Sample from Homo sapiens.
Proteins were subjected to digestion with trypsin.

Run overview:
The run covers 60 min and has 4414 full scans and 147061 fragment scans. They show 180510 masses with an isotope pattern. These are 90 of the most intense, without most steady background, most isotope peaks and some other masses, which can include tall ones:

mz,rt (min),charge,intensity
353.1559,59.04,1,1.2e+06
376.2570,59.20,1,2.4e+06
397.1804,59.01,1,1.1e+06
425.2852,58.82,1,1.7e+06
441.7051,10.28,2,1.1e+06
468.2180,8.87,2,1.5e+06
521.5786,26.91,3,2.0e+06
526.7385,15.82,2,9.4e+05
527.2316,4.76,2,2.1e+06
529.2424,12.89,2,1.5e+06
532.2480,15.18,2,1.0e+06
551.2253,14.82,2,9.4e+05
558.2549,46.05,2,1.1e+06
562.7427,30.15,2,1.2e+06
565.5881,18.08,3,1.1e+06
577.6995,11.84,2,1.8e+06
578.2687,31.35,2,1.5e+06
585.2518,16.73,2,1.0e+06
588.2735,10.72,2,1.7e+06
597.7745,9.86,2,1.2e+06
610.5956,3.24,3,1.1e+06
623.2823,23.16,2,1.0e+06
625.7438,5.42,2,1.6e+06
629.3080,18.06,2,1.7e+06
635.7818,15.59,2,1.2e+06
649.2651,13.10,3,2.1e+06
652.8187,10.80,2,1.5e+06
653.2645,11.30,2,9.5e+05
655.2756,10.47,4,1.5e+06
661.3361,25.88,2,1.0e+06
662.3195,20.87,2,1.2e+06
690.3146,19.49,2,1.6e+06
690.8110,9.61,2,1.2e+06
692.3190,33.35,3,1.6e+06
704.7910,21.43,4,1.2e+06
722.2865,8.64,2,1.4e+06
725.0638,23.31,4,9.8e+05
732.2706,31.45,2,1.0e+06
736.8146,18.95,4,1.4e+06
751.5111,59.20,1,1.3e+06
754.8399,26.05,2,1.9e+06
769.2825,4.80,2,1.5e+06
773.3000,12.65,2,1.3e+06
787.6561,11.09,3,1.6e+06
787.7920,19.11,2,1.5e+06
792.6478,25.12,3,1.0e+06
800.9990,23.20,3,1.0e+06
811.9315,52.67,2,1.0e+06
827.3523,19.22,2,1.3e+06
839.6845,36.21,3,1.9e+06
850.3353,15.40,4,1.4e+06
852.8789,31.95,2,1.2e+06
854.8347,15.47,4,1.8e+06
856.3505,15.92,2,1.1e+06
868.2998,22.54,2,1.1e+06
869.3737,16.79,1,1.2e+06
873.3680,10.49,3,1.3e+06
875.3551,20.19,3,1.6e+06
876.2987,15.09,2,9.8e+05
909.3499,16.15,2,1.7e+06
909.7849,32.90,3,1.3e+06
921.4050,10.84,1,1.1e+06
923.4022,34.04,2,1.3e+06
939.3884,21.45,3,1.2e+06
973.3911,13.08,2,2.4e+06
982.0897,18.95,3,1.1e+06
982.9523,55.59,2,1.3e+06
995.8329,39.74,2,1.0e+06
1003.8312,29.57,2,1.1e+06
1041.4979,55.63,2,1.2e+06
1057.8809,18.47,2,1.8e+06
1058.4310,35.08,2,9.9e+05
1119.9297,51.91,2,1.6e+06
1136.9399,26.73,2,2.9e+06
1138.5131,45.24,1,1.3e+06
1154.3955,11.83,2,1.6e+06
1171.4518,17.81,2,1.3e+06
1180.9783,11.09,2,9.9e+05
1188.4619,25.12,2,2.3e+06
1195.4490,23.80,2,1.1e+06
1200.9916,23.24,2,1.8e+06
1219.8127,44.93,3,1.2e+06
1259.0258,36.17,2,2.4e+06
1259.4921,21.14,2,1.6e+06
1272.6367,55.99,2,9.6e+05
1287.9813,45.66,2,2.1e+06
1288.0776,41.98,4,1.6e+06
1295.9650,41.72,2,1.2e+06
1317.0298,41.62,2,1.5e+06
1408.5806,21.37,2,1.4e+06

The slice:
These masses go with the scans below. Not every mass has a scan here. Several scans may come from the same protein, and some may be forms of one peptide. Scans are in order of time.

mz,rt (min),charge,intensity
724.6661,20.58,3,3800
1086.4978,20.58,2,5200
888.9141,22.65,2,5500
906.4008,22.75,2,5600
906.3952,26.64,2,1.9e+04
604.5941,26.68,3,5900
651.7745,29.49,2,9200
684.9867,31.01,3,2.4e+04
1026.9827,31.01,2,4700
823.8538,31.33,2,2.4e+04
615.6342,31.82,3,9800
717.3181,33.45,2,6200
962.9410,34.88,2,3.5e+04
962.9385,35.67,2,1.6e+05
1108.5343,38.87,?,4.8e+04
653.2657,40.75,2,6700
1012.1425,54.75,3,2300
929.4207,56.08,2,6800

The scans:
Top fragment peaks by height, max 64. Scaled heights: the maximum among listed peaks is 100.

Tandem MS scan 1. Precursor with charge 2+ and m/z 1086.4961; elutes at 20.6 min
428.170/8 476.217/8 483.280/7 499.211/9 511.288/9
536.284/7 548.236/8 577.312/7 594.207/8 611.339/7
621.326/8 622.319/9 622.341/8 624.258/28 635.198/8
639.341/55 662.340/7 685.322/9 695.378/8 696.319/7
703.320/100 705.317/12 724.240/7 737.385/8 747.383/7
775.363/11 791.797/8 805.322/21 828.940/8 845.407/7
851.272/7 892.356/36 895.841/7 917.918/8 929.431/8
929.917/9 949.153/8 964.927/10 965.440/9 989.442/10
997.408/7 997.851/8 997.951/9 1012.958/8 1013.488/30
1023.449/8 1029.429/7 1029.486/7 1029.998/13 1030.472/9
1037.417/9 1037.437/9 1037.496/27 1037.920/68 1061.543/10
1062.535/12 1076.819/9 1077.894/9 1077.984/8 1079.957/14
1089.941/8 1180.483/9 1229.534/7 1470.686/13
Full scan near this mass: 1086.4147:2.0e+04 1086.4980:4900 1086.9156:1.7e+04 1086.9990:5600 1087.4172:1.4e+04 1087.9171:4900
Matched peaks: 703.320 = y7 | 845.407 = y9 +AA | 1013.488 = y11 +PA | 1180.483 = y12 +S(ph) | 929.431 = y18^2 | 964.927 = y19^2 +A | 511.288 = b5 | 639.341 = b6 +Q | 685.322 = y7-H2O | 621.326 = b6-H2O | 622.319 = b6-NH3 | 1061.543 = b10-H3PO4 | 775.363 = b15-NH3^2 | 1037.496 = precursor-H3PO4^2 | 1077.984 = precursor-NH3^2
Peptide: DKAPVQPQQS(ph)PAAAPGGTDEK (probable)
From: 26S proteasome non-ATPase regulatory subunit 2 (PSMD2, Q13200)

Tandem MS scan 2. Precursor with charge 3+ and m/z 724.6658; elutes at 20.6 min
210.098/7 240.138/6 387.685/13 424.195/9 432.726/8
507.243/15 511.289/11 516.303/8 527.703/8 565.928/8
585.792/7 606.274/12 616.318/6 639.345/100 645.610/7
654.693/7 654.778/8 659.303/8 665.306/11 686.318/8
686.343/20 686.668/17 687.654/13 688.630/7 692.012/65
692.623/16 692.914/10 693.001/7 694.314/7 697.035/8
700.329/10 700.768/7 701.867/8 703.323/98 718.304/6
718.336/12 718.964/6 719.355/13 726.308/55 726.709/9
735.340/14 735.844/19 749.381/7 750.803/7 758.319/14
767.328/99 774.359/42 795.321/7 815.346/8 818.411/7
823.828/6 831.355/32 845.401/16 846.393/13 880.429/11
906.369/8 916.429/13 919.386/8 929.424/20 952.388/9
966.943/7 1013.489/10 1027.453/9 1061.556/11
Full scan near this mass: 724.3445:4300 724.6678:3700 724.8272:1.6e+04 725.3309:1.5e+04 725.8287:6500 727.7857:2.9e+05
The same neutral mass as scan 1, in a different charge state and at about the same time. Recurring here: that scan's b5, b6, y7, y9, y11 and y18^2.
Matched peaks: 606.274 = y6 | 703.323 = y7 +P | 774.359 = y8 +A | 387.685 = y8^2 | 845.401 = y9 +A | 916.429 = y10 +A | 1013.489 = y11 +P | 507.243 = y11^2 | 654.778 = y13^2 +QS(ph) | 767.328 = y15^2 +PQ | 831.355 = y16^2 +Q | 929.424 = y18^2 +PV | 511.289 = b5 | 639.345 = b6 +Q | 432.726 = b8^2 +PQ | 735.340 = b14^2 | 718.336 = y15-H3PO4^2 | 758.319 = y15-H2O^2 | 880.429 = y18-H3PO4^2 | 1061.556 = b10-H3PO4 | 686.343 = b14-H3PO4^2 | 692.012 = precursor-H3PO4^3 | 735.844 = b14^2 iso1
Peptide: DKAPVQPQQS(ph)PAAAPGGTDEK (confident)
From: 26S proteasome non-ATPase regulatory subunit 2 (PSMD2, Q13200)

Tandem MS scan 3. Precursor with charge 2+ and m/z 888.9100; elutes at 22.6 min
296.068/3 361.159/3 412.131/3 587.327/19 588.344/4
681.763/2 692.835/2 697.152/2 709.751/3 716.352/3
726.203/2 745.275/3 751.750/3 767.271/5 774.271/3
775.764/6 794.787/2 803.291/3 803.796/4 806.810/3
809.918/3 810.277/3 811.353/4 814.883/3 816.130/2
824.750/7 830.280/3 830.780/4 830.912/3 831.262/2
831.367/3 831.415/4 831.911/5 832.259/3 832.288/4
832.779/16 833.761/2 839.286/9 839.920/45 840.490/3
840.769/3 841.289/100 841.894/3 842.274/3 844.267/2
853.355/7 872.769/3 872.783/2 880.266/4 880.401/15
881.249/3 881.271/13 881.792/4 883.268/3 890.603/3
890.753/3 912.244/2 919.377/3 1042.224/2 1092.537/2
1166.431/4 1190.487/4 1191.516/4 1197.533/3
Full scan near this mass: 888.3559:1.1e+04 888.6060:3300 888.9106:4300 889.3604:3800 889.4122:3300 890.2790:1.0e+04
Matched peaks: 587.327 = y5 | 919.377 = b8 | 1190.487 = b10 +RD | 1092.537 = b10-H3PO4 | 839.920 = precursor-H3PO4^2 | 880.401 = precursor-NH3^2
Peptide: RSS(ph)QPPADRDPAPFR (unlikely); RS(ph)SQPPADRDPAPFR (unlikely)
From: Cleavage and polyadenylation specificity factor subunit 1 (CPSF1, Q10570), if the peptide is right

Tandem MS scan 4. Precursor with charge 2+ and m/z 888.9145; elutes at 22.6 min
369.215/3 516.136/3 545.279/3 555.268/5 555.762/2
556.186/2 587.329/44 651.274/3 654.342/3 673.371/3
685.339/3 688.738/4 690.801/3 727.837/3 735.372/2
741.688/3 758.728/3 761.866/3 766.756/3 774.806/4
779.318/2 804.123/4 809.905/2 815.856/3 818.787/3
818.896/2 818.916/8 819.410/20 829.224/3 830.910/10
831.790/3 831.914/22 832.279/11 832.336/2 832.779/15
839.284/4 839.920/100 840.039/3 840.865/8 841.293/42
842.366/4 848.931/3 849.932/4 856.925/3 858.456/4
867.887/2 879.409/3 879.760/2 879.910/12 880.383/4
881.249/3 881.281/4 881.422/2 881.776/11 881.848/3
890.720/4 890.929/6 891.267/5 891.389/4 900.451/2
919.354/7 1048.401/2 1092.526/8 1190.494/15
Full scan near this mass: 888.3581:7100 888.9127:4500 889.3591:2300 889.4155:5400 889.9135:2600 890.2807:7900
Matched peaks: 587.329 = y5 | 858.456 = y7 +RD | 919.354 = b8 | 1190.494 = b10 +RD | 685.339 = y6-NH3 | 761.866 = y14-H3PO4^2 | 1092.526 = b10-H3PO4 | 839.920 = precursor-H3PO4^2 | 879.910 = precursor-H2O^2 | 880.383 = precursor-NH3^2
Peptide: RSS(ph)QPPADRDPAPFR (unlikely); RS(ph)SQPPADRDPAPFR (unlikely)
From: Cleavage and polyadenylation specificity factor subunit 1 (CPSF1, Q10570), if the peptide is right

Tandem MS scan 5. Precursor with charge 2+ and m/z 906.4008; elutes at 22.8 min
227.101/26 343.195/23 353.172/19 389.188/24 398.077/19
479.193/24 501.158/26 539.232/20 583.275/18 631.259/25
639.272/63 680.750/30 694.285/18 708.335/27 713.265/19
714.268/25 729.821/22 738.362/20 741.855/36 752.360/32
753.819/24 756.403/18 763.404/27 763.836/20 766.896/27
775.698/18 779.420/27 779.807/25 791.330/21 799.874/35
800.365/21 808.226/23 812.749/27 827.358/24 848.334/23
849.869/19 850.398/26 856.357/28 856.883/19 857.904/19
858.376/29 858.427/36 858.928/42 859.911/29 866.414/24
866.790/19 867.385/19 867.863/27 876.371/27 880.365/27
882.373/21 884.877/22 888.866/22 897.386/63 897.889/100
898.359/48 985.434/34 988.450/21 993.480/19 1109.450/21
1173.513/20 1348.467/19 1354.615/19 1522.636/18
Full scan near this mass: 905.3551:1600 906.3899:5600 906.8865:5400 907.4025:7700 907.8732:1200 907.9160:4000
Matched peaks: no ion series assigned
Peptide: unidentified

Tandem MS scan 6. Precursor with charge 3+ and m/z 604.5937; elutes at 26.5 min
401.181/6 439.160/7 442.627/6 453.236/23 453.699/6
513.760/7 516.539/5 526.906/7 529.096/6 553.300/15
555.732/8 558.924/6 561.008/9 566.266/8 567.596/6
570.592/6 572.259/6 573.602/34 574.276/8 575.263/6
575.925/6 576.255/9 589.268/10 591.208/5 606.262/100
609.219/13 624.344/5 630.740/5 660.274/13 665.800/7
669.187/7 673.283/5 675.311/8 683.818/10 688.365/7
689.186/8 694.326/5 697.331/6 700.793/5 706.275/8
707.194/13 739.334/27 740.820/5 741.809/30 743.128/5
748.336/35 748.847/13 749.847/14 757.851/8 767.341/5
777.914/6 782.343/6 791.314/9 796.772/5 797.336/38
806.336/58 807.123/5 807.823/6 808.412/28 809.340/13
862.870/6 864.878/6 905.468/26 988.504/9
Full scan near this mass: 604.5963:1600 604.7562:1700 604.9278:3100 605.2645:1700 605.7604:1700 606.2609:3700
Matched peaks: 553.300 = y5 | 624.344 = y6 +A | 808.412 = y8 +PS | 905.468 = y9 +P | 453.236 = y9^2 | 741.809 = y14^2 | 806.336 = y15^2 +E | 862.870 = y16^2 +L | 694.326 = y7-NH3 | 988.504 = y10-H3PO4 | 797.336 = y15-H2O^2 | 809.340 = b8-H3PO4 | 453.699 = b9-H3PO4^2
Peptide: SLEGDHST(ph)PPSAYGSVK (possible); SLEGDHS(ph)TPPSAYGSVK (unlikely)
From: Annexin A2 (ANXA2, P07355) (or a close relative)

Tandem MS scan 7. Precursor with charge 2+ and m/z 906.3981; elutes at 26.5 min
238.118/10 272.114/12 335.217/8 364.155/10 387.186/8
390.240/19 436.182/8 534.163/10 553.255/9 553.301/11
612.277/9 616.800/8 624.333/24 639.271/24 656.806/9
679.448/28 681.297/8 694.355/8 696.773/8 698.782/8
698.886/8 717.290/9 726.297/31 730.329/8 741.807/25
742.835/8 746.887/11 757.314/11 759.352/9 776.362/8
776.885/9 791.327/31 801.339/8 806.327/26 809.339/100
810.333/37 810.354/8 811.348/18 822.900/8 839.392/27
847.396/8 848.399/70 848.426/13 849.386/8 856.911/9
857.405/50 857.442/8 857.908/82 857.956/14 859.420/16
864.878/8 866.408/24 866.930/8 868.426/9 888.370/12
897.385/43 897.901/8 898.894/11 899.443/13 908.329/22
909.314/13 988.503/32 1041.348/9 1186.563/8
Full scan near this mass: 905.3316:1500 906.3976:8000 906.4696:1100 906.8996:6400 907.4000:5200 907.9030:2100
Matched peaks: 390.240 = y4 | 553.301 = y5 +Y | 624.333 = y6 +A | 741.807 = y14^2 | 806.327 = y15^2 +E | 387.186 = b4 | 639.271 = b6 +DH | 726.297 = b7 +S | 988.503 = y10-H3PO4 | 809.339 = b8-H3PO4 | 857.405 = precursor-H3PO4^2 | 897.385 = precursor-H2O^2 | 857.908 = precursor-H3PO4^2 iso1
Peptide: SLEGDHST(ph)PPSAYGSVK (likely); SLEGDHSTPPS(ph)AYGSVK (unlikely)
From: Annexin A2 (ANXA2, P07355) (or a close relative)

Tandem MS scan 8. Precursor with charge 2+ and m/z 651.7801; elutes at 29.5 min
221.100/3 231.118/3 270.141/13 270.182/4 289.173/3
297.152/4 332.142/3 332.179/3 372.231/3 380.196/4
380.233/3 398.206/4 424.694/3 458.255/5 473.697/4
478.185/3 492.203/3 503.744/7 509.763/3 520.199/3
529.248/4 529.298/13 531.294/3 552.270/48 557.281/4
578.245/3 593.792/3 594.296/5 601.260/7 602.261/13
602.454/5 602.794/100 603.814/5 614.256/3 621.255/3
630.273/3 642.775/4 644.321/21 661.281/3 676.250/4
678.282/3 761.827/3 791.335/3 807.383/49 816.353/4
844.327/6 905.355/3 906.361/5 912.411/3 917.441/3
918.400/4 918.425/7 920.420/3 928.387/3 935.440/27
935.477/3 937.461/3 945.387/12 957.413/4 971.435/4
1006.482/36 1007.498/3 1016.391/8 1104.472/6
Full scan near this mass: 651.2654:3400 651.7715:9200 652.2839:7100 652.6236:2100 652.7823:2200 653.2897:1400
Matched peaks: 905.355 = y7 | 1104.472 = y9 +AQ | 601.260 = y10^2 +P | 270.141 = b3 +TPA | 398.206 = b4 +Q | 458.255 = y4-H3PO4 | 529.298 = y5-H3PO4 | 644.321 = y6-H3PO4 | 807.383 = y7-H3PO4 | 935.440 = y8-H3PO4 | 1016.391 = y8-NH3 | 1006.482 = y9-H3PO4 | 503.744 = y9-H3PO4^2 | 552.270 = y10-H3PO4^2 | 380.196 = b4-H2O | 816.353 = b8-H3PO4 | 945.387 = b9-H3PO4 | 602.794 = precursor-H3PO4^2 | 642.775 = precursor-H2O^2
Peptide: TPAQYDAS(ph)ELK (confident)
From: Annexin A2 (ANXA2, P07355) (or a close relative)

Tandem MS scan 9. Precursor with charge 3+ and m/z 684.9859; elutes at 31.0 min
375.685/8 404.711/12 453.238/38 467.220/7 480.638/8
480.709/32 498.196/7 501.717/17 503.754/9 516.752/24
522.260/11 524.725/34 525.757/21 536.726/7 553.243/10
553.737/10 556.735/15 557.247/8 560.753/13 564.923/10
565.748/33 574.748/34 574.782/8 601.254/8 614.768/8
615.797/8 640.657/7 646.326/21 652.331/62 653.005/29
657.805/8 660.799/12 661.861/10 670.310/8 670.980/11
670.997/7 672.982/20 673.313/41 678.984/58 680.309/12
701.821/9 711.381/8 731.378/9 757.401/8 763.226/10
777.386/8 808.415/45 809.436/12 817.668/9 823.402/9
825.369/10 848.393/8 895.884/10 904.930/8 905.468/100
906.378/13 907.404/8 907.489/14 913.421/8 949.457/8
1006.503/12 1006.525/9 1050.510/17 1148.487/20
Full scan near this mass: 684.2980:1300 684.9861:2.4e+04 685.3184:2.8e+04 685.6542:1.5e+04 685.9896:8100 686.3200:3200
Matched peaks: 711.381 = y7 | 808.415 = y8 +P | 404.711 = y8^2 | 905.468 = y9 +P | 453.238 = y9^2 | 1006.525 = y10 +T | 503.754 = y10^2 | 615.797 = y12^2 +HS | 673.313 = y13^2 +D | 701.821 = y14^2 +G | 906.378 = y17^2 +S(ph)LE | 522.260 = b4 | 480.709 = b8^2 | 1148.487 = b10 +ST | 574.748 = b10^2 | 949.457 = b9-H3PO4 | 1050.510 = b10-H3PO4 | 525.757 = b10-H3PO4^2 | 565.748 = b10-H2O^2 | 614.768 = b11-NH3^2 | 895.884 = b17-NH3^2 | 904.930 = b18-H3PO4^2 | 652.331 = precursor-H3PO4^3 | 678.984 = precursor-H2O^3
Peptide: KLS(ph)LEGDHSTPPSAYGSVK (confident)
From: Annexin A2 (ANXA2, P07355) (or a close relative)

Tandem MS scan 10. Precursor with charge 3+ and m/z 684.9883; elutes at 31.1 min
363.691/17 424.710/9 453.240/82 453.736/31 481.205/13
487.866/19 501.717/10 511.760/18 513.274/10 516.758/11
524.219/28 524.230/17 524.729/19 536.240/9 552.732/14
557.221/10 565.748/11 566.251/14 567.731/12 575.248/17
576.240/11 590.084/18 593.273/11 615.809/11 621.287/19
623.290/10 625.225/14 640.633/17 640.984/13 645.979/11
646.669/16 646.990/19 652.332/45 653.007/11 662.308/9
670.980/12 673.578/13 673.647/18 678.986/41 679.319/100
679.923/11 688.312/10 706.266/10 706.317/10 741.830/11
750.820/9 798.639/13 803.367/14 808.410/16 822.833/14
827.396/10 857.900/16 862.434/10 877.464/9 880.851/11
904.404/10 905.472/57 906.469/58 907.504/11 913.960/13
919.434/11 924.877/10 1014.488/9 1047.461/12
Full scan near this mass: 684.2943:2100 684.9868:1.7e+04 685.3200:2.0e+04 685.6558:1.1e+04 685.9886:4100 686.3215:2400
Matched peaks: 808.410 = y8 | 905.472 = y9 +P | 453.240 = y9^2 | 615.809 = y12^2 +HST | 1047.461 = b9 | 524.230 = b9^2 | 623.290 = b11^2 +TP | 904.404 = b17^2 | 913.960 = y18-H3PO4^2 | 862.434 = b8-H3PO4 | 565.748 = b10-H2O^2 | 706.317 = b13-H2O^2 | 741.830 = b14-H2O^2 | 652.332 = precursor-H3PO4^3 | 678.986 = precursor-H2O^3 | 679.319 = precursor-NH3^3 | 524.729 = b9^2 iso1 | 566.251 = b10-H2O^2 iso1 | 906.469 = y9 iso1
Peptide: KLS(ph)LEGDHSTPPSAYGSVK (possible)
From: Annexin A2 (ANXA2, P07355) (or a close relative), if the peptide is right

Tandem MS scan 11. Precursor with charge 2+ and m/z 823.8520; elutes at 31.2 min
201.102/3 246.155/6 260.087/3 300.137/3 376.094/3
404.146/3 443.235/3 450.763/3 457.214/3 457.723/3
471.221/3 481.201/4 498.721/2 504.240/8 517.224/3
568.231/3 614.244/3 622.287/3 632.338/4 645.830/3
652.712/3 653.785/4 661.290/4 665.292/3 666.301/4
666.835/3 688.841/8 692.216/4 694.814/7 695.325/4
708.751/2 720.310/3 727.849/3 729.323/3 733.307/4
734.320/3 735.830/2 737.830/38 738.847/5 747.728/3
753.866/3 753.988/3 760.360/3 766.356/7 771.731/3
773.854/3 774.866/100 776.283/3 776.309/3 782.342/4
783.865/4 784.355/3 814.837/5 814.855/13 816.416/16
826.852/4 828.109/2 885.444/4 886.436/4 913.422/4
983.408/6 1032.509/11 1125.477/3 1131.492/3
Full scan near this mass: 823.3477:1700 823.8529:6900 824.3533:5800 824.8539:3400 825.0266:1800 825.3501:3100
Matched peaks: 246.155 = y2 +AR | 504.240 = y4 +EE | 632.338 = y5 +K | 816.416 = y7 +PS | 983.408 = y8 +S(ph) | 622.287 = y10^2 +LF | 737.830 = y13^2 +SGS | 260.087 = b3 +GDS | 517.224 = b6 +GSL | 885.444 = y8-H3PO4 | 1032.509 = y9-H3PO4 | 688.841 = y13-H3PO4^2 | 729.323 = y13-NH3^2 | 733.307 = b8-H3PO4 | 774.866 = precursor-H3PO4^2 | 814.855 = precursor-H2O^2
Peptide: GDSGSLFS(ph)PSKEEAR (confident)
From: Cleavage and polyadenylation specificity factor subunit 1 (CPSF1, Q10570)

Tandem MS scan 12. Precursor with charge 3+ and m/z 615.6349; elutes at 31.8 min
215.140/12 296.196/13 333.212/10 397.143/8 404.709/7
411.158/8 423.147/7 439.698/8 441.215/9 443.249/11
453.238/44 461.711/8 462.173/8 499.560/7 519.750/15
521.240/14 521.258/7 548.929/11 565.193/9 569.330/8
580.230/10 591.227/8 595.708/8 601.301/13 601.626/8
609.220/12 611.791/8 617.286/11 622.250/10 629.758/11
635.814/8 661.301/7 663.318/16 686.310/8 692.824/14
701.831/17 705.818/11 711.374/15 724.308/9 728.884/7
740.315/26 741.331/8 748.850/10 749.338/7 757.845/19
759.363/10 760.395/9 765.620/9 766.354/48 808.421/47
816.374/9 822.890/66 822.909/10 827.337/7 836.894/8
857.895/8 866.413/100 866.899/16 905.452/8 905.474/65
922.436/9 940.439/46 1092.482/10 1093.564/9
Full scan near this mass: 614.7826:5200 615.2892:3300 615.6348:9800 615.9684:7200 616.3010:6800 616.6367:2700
Against scan 9, the neutral mass is about 208.05 Da lighter. Shared peaks include scan 9's y7, y8, y8^2, y9, y9^2 and y14^2. Shifted by that mass: that scan's b10 to 940.439 (b9 here).
Matched peaks: 333.212 = y3 +SVK | 711.374 = y7 | 808.421 = y8 +P | 404.709 = y8^2 | 905.474 = y9 +P | 453.238 = y9^2 | 1093.564 = y11 +ST | 701.831 = y14^2 +GDH | 766.354 = y15^2 +E | 822.890 = y16^2 +L | 548.929 = y16^3 | 866.413 = y17^2 +S | 443.249 = b4 | 940.439 = b9 | 692.824 = y14-H2O^2 | 757.845 = y15-NH3^2 | 857.895 = y17-NH3^2 | 296.196 = b3-H2O | 922.436 = b9-H2O | 461.711 = b9-H2O^2 | 397.143 = int GDHS
Peptide: LSLEGDHSTPPSAYGSVK (confident)
From: Annexin A2 (ANXA2, P07355) (or a close relative)

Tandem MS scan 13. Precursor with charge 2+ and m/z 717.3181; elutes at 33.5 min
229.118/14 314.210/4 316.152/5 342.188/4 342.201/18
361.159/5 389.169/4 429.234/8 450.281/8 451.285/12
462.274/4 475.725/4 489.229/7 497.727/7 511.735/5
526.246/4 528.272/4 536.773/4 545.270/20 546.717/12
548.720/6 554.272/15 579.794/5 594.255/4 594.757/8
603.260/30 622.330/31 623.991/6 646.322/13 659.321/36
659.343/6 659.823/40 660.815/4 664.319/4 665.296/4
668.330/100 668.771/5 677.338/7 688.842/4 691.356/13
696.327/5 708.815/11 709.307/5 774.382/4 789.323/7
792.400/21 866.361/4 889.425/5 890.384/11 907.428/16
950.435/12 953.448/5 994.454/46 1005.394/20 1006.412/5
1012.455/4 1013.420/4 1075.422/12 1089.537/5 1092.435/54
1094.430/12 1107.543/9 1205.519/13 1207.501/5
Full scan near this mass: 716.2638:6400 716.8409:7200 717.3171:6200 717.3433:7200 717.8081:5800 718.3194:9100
Matched peaks: 450.281 = y3 +FRK | 622.330 = y5 +GD | 789.323 = y6 +S(ph) | 890.384 = y7 +T | 1005.394 = y8 +D | 1092.435 = y9 +S | 546.717 = y9^2 | 1205.519 = y10 +I | 603.260 = y10^2 | 229.118 = b2 +DI | 342.201 = b3 +I | 429.234 = b4 +S | 691.356 = y6-H3PO4 | 792.400 = y7-H3PO4 | 907.428 = y8-H3PO4 | 994.454 = y9-H3PO4 | 497.727 = y9-H3PO4^2 | 1107.543 = y10-H3PO4 | 554.272 = y10-H3PO4^2 | 594.255 = y10-H2O^2 | 594.757 = y10-NH3^2 | 526.246 = b5-H2O | 314.210 = a3 | 668.330 = precursor-H3PO4^2 | 316.152 = int ISD
Peptide: DIISDTS(ph)GDFRK (confident)
From: Annexin A2 (ANXA2, P07355) (or a close relative)

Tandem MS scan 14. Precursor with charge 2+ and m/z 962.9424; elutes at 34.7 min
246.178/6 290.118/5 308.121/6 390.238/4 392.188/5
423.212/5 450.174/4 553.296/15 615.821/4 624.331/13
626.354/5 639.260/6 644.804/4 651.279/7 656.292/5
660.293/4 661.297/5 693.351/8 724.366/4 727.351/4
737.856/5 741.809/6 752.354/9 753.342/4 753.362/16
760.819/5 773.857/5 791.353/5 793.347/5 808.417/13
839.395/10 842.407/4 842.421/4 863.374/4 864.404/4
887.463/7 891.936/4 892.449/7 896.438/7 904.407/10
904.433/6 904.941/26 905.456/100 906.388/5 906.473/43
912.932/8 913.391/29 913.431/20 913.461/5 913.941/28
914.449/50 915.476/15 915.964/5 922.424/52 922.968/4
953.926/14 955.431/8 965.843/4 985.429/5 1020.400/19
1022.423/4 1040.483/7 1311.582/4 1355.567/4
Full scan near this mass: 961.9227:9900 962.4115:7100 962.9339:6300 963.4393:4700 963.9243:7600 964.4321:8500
Relative to scan 12, this peptide measures about 79.99 Da heavier. Recurring here: scan 12's y8 and y9. Moved by the same mass, divided by the ion's charge: scan 12's y14^2 to 741.809, y17^2 to 906.388.
Matched peaks: 246.178 = y2 +VK | 390.238 = y4 +GS | 553.296 = y5 +Y | 624.331 = y6 +A | 808.417 = y8 +PS | 905.456 = y9 +P | 741.809 = y14^2 | 906.388 = y17^2 +SLE | 752.354 = b7 | 839.395 = b8 +S | 1020.400 = b9 +T(ph) | 651.279 = b12^2 +PPS | 693.351 = y7-H2O | 887.463 = y9-H2O | 922.424 = b9-H3PO4 | 791.353 = b16-H3PO4^2 | 913.941 = precursor-H3PO4^2 | 953.926 = precursor-H2O^2 | 308.121 = int YGS | 914.449 = precursor-H3PO4^2 iso1
Peptide: LSLEGDHST(ph)PPSAYGSVK (probable); LSLEGDHS(ph)TPPSAYGSVK (unlikely)
From: Annexin A2 (ANXA2, P07355) (or a close relative)

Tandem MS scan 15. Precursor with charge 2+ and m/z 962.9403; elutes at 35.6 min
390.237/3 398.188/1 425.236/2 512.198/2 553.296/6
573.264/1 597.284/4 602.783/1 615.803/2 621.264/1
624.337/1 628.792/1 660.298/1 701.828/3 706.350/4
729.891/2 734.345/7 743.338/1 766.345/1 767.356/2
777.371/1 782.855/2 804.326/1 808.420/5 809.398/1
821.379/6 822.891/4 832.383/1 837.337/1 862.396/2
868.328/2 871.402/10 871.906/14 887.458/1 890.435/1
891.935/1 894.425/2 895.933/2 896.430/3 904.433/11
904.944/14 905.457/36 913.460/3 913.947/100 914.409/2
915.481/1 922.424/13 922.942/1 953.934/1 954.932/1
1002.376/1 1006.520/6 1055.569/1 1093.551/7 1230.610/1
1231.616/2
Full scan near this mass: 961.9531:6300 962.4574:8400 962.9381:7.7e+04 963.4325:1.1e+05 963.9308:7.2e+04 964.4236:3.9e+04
Same precursor as scan 14. A modification may sit on another residue here, which would move the fragments between the two sites. Shared peaks include scan 14's y4, y5, y6, y8 and y9.
Matched peaks: 390.237 = y4 | 553.296 = y5 +Y | 624.337 = y6 +A | 808.420 = y8 +PS | 905.457 = y9 +P | 1006.520 = y10 +T | 1093.551 = y11 +S | 1230.610 = y12 +H | 615.803 = y12^2 | 701.828 = y14^2 +GD | 766.345 = y15^2 +E | 822.891 = y16^2 +L | 887.458 = y9-H2O | 425.236 = b4-H3PO4 | 597.284 = b6-H3PO4 | 734.345 = b7-H3PO4 | 821.379 = b8-H3PO4 | 922.424 = b9-H3PO4 | 1002.376 = b9-H2O | 913.947 = precursor-H3PO4^2 | 953.934 = precursor-H2O^2 | 573.264 = int PPSAYG
Peptide: LS(ph)LEGDHSTPPSAYGSVK (confident)
From: Annexin A2 (ANXA2, P07355) (or a close relative)

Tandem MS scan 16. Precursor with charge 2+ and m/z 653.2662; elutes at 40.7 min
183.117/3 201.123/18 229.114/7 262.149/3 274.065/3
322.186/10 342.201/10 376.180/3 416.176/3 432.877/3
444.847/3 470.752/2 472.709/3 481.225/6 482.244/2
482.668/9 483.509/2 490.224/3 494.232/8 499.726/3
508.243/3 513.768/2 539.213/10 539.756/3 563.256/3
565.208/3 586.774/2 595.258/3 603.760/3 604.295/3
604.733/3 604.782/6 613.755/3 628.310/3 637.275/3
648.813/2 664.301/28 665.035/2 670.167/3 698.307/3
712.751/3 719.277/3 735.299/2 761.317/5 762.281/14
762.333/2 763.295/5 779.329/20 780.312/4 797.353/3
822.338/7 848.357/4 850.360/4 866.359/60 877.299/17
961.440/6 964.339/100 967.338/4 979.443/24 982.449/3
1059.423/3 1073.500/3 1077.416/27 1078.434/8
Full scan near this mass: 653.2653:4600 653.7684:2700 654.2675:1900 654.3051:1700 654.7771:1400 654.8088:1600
Compared with scan 13, this peptide measures about 128.10 Da lighter. Shared peaks include that scan's b2 and b3. Shifted by that mass: scan 13's y3 to 322.186 (y2 here), y5 to 494.232 (y4 here), y7 to 762.281 (y6 here), y8 to 877.299 (y7 here), y9 to 964.339 (y8 here).
Matched peaks: 322.186 = y2 +FR | 494.232 = y4 +GD | 762.281 = y6 +TS(ph) | 877.299 = y7 +D | 964.339 = y8 +S | 482.668 = y8^2 | 1077.416 = y9 +I | 539.213 = y9^2 | 229.114 = b2 +DI | 342.201 = b3 +I | 563.256 = y5-H3PO4 | 664.301 = y6-H3PO4 | 779.329 = y7-H3PO4 | 866.359 = y8-H3PO4 | 979.443 = y9-H3PO4 | 1059.423 = y9-H2O | 490.224 = y9-H3PO4^2 | 201.123 = a2
Peptide: DIISDTS(ph)GDFR (probable); DIISDT(ph)SGDFR (unlikely)
From: Annexin A2 (ANXA2, P07355) (or a close relative)

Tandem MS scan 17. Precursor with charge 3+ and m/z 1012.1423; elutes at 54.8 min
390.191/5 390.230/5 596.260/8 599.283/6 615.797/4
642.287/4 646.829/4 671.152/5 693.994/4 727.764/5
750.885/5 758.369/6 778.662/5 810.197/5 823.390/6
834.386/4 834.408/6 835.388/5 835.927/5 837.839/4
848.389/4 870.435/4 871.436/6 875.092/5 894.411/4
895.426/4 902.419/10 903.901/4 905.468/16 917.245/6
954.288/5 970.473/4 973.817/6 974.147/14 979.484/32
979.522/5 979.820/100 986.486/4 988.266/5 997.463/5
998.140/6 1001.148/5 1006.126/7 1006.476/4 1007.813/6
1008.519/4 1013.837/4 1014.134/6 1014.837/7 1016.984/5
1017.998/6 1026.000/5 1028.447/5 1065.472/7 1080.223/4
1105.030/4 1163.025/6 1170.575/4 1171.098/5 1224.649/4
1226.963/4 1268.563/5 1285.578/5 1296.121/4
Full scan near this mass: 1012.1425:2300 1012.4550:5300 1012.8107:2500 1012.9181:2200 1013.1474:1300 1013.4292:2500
Matched peaks: 390.230 = y4 | 905.468 = y9 | 615.797 = y12^2 +HST | 902.419 = y24^3 | 596.260 = b5 | 1065.472 = b18^2 | 1171.098 = y22-H3PO4^2 | 646.829 = b11-H3PO4^2 | 979.484 = precursor-H3PO4^3 | 1006.126 = precursor-H2O^3 | 979.820 = precursor-H3PO4^3 iso1
Peptide: (ac)-STVHEILC(cam)KLS(ph)LEGDHSTPPSAYGSVK (unlikely); (ac)-STVHEILC(cam)KLSLEGDHST(ph)PPSAYGSVK (unlikely); (ac)-STVHEILC(cam)KLSLEGDHS(ph)TPPSAYGSVK (unlikely)
From: Annexin A2 (ANXA2, P07355) (or a close relative), if the peptide is right

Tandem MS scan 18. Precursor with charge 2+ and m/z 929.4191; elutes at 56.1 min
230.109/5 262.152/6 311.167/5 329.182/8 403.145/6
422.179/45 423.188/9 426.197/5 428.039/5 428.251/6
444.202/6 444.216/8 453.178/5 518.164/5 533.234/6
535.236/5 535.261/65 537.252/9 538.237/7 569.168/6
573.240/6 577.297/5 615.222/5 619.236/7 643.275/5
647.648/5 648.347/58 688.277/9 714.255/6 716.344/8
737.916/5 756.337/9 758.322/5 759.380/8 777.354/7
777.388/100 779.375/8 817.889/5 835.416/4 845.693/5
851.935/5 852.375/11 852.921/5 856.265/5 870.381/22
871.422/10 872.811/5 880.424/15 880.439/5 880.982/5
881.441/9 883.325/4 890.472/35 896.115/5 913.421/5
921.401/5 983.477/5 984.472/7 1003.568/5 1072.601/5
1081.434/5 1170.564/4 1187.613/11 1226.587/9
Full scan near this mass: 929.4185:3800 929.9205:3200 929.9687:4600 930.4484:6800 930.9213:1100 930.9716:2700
Matched peaks: 262.152 = y2 +SR | 422.179 = y3 +C(cam) | 535.261 = y4 +I | 648.347 = y5 +I | 777.388 = y6 +E | 890.472 = y7 +I | 1003.568 = y8 +L | 1170.564 = y9 +S(ph) | 329.182 = b4 | 444.202 = b5 +D | 573.240 = b6 +E | 688.277 = b7 +D | 1081.434 = b10 +S(ph)LI | 759.380 = y6-H2O | 1072.601 = y9-H3PO4 | 1187.613 = y10-H3PO4 | 716.344 = y12-H3PO4^2 | 756.337 = y12-H2O^2 | 851.935 = y15-H3PO4^2 | 311.167 = b4-H2O | 426.197 = b5-H2O | 870.381 = b9-H3PO4 | 983.477 = b10-H3PO4 | 880.424 = precursor-H3PO4^2 | 403.145 = int GTDE
Peptide: GLGTDEDS(ph)LIEIIC(cam)SR (confident)
From: Annexin A2 (ANXA2, P07355) (or a close relative)

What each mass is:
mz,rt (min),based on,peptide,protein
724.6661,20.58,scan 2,DKAPVQPQQS(ph)PAAAPGGTDEK,PSMD2
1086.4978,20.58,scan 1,DKAPVQPQQS(ph)PAAAPGGTDEK,PSMD2
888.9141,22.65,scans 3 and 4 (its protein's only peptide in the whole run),RSS(ph)QPPADRDPAPFR (only a guess),"CPSF1, if the peptide is right (rests on one peptide)"
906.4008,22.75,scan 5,unknown,-
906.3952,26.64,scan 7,SLEGDHST(ph)PPSAYGSVK (site uncertain),ANXA2 (or a close relative)
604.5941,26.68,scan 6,SLEGDHST(ph)PPSAYGSVK (site uncertain),ANXA2 (or a close relative)
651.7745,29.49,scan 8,TPAQYDAS(ph)ELK,ANXA2 (or a close relative)
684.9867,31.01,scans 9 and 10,KLS(ph)LEGDHSTPPSAYGSVK,ANXA2 (or a close relative)
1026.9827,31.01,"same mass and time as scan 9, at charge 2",KLS(ph)LEGDHSTPPSAYGSVK,ANXA2 (or a close relative)
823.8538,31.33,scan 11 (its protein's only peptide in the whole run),GDSGSLFS(ph)PSKEEAR,CPSF1 (rests on one peptide)
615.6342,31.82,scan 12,LSLEGDHSTPPSAYGSVK,ANXA2 (or a close relative)
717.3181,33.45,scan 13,DIISDTS(ph)GDFRK,ANXA2 (or a close relative)
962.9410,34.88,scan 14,LSLEGDHST(ph)PPSAYGSVK (site uncertain),ANXA2 (or a close relative)
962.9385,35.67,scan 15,LS(ph)LEGDHSTPPSAYGSVK,ANXA2 (or a close relative)
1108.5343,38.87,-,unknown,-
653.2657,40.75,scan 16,DIISDTS(ph)GDFR (site uncertain),ANXA2 (or a close relative)
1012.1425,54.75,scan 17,(ac)-STVHEILC(cam)KLS(ph)LEGDHSTPPSAYGSVK (only a guess),"ANXA2 (or a close relative), if the peptide is right"
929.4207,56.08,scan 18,GLGTDEDS(ph)LIEIIC(cam)SR,ANXA2 (or a close relative)

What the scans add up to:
- Scans 6, 7, 8, 9, 12, 13, 14, 15, 16 and 18: 7 peptides of Annexin A2 (ANXA2, P07355). These scans cover residues 10-28, 105-115, 120-135 and 158-169 of its 339 residues. Each could also come from a close relative. Scans 10 and 17 may belong here too.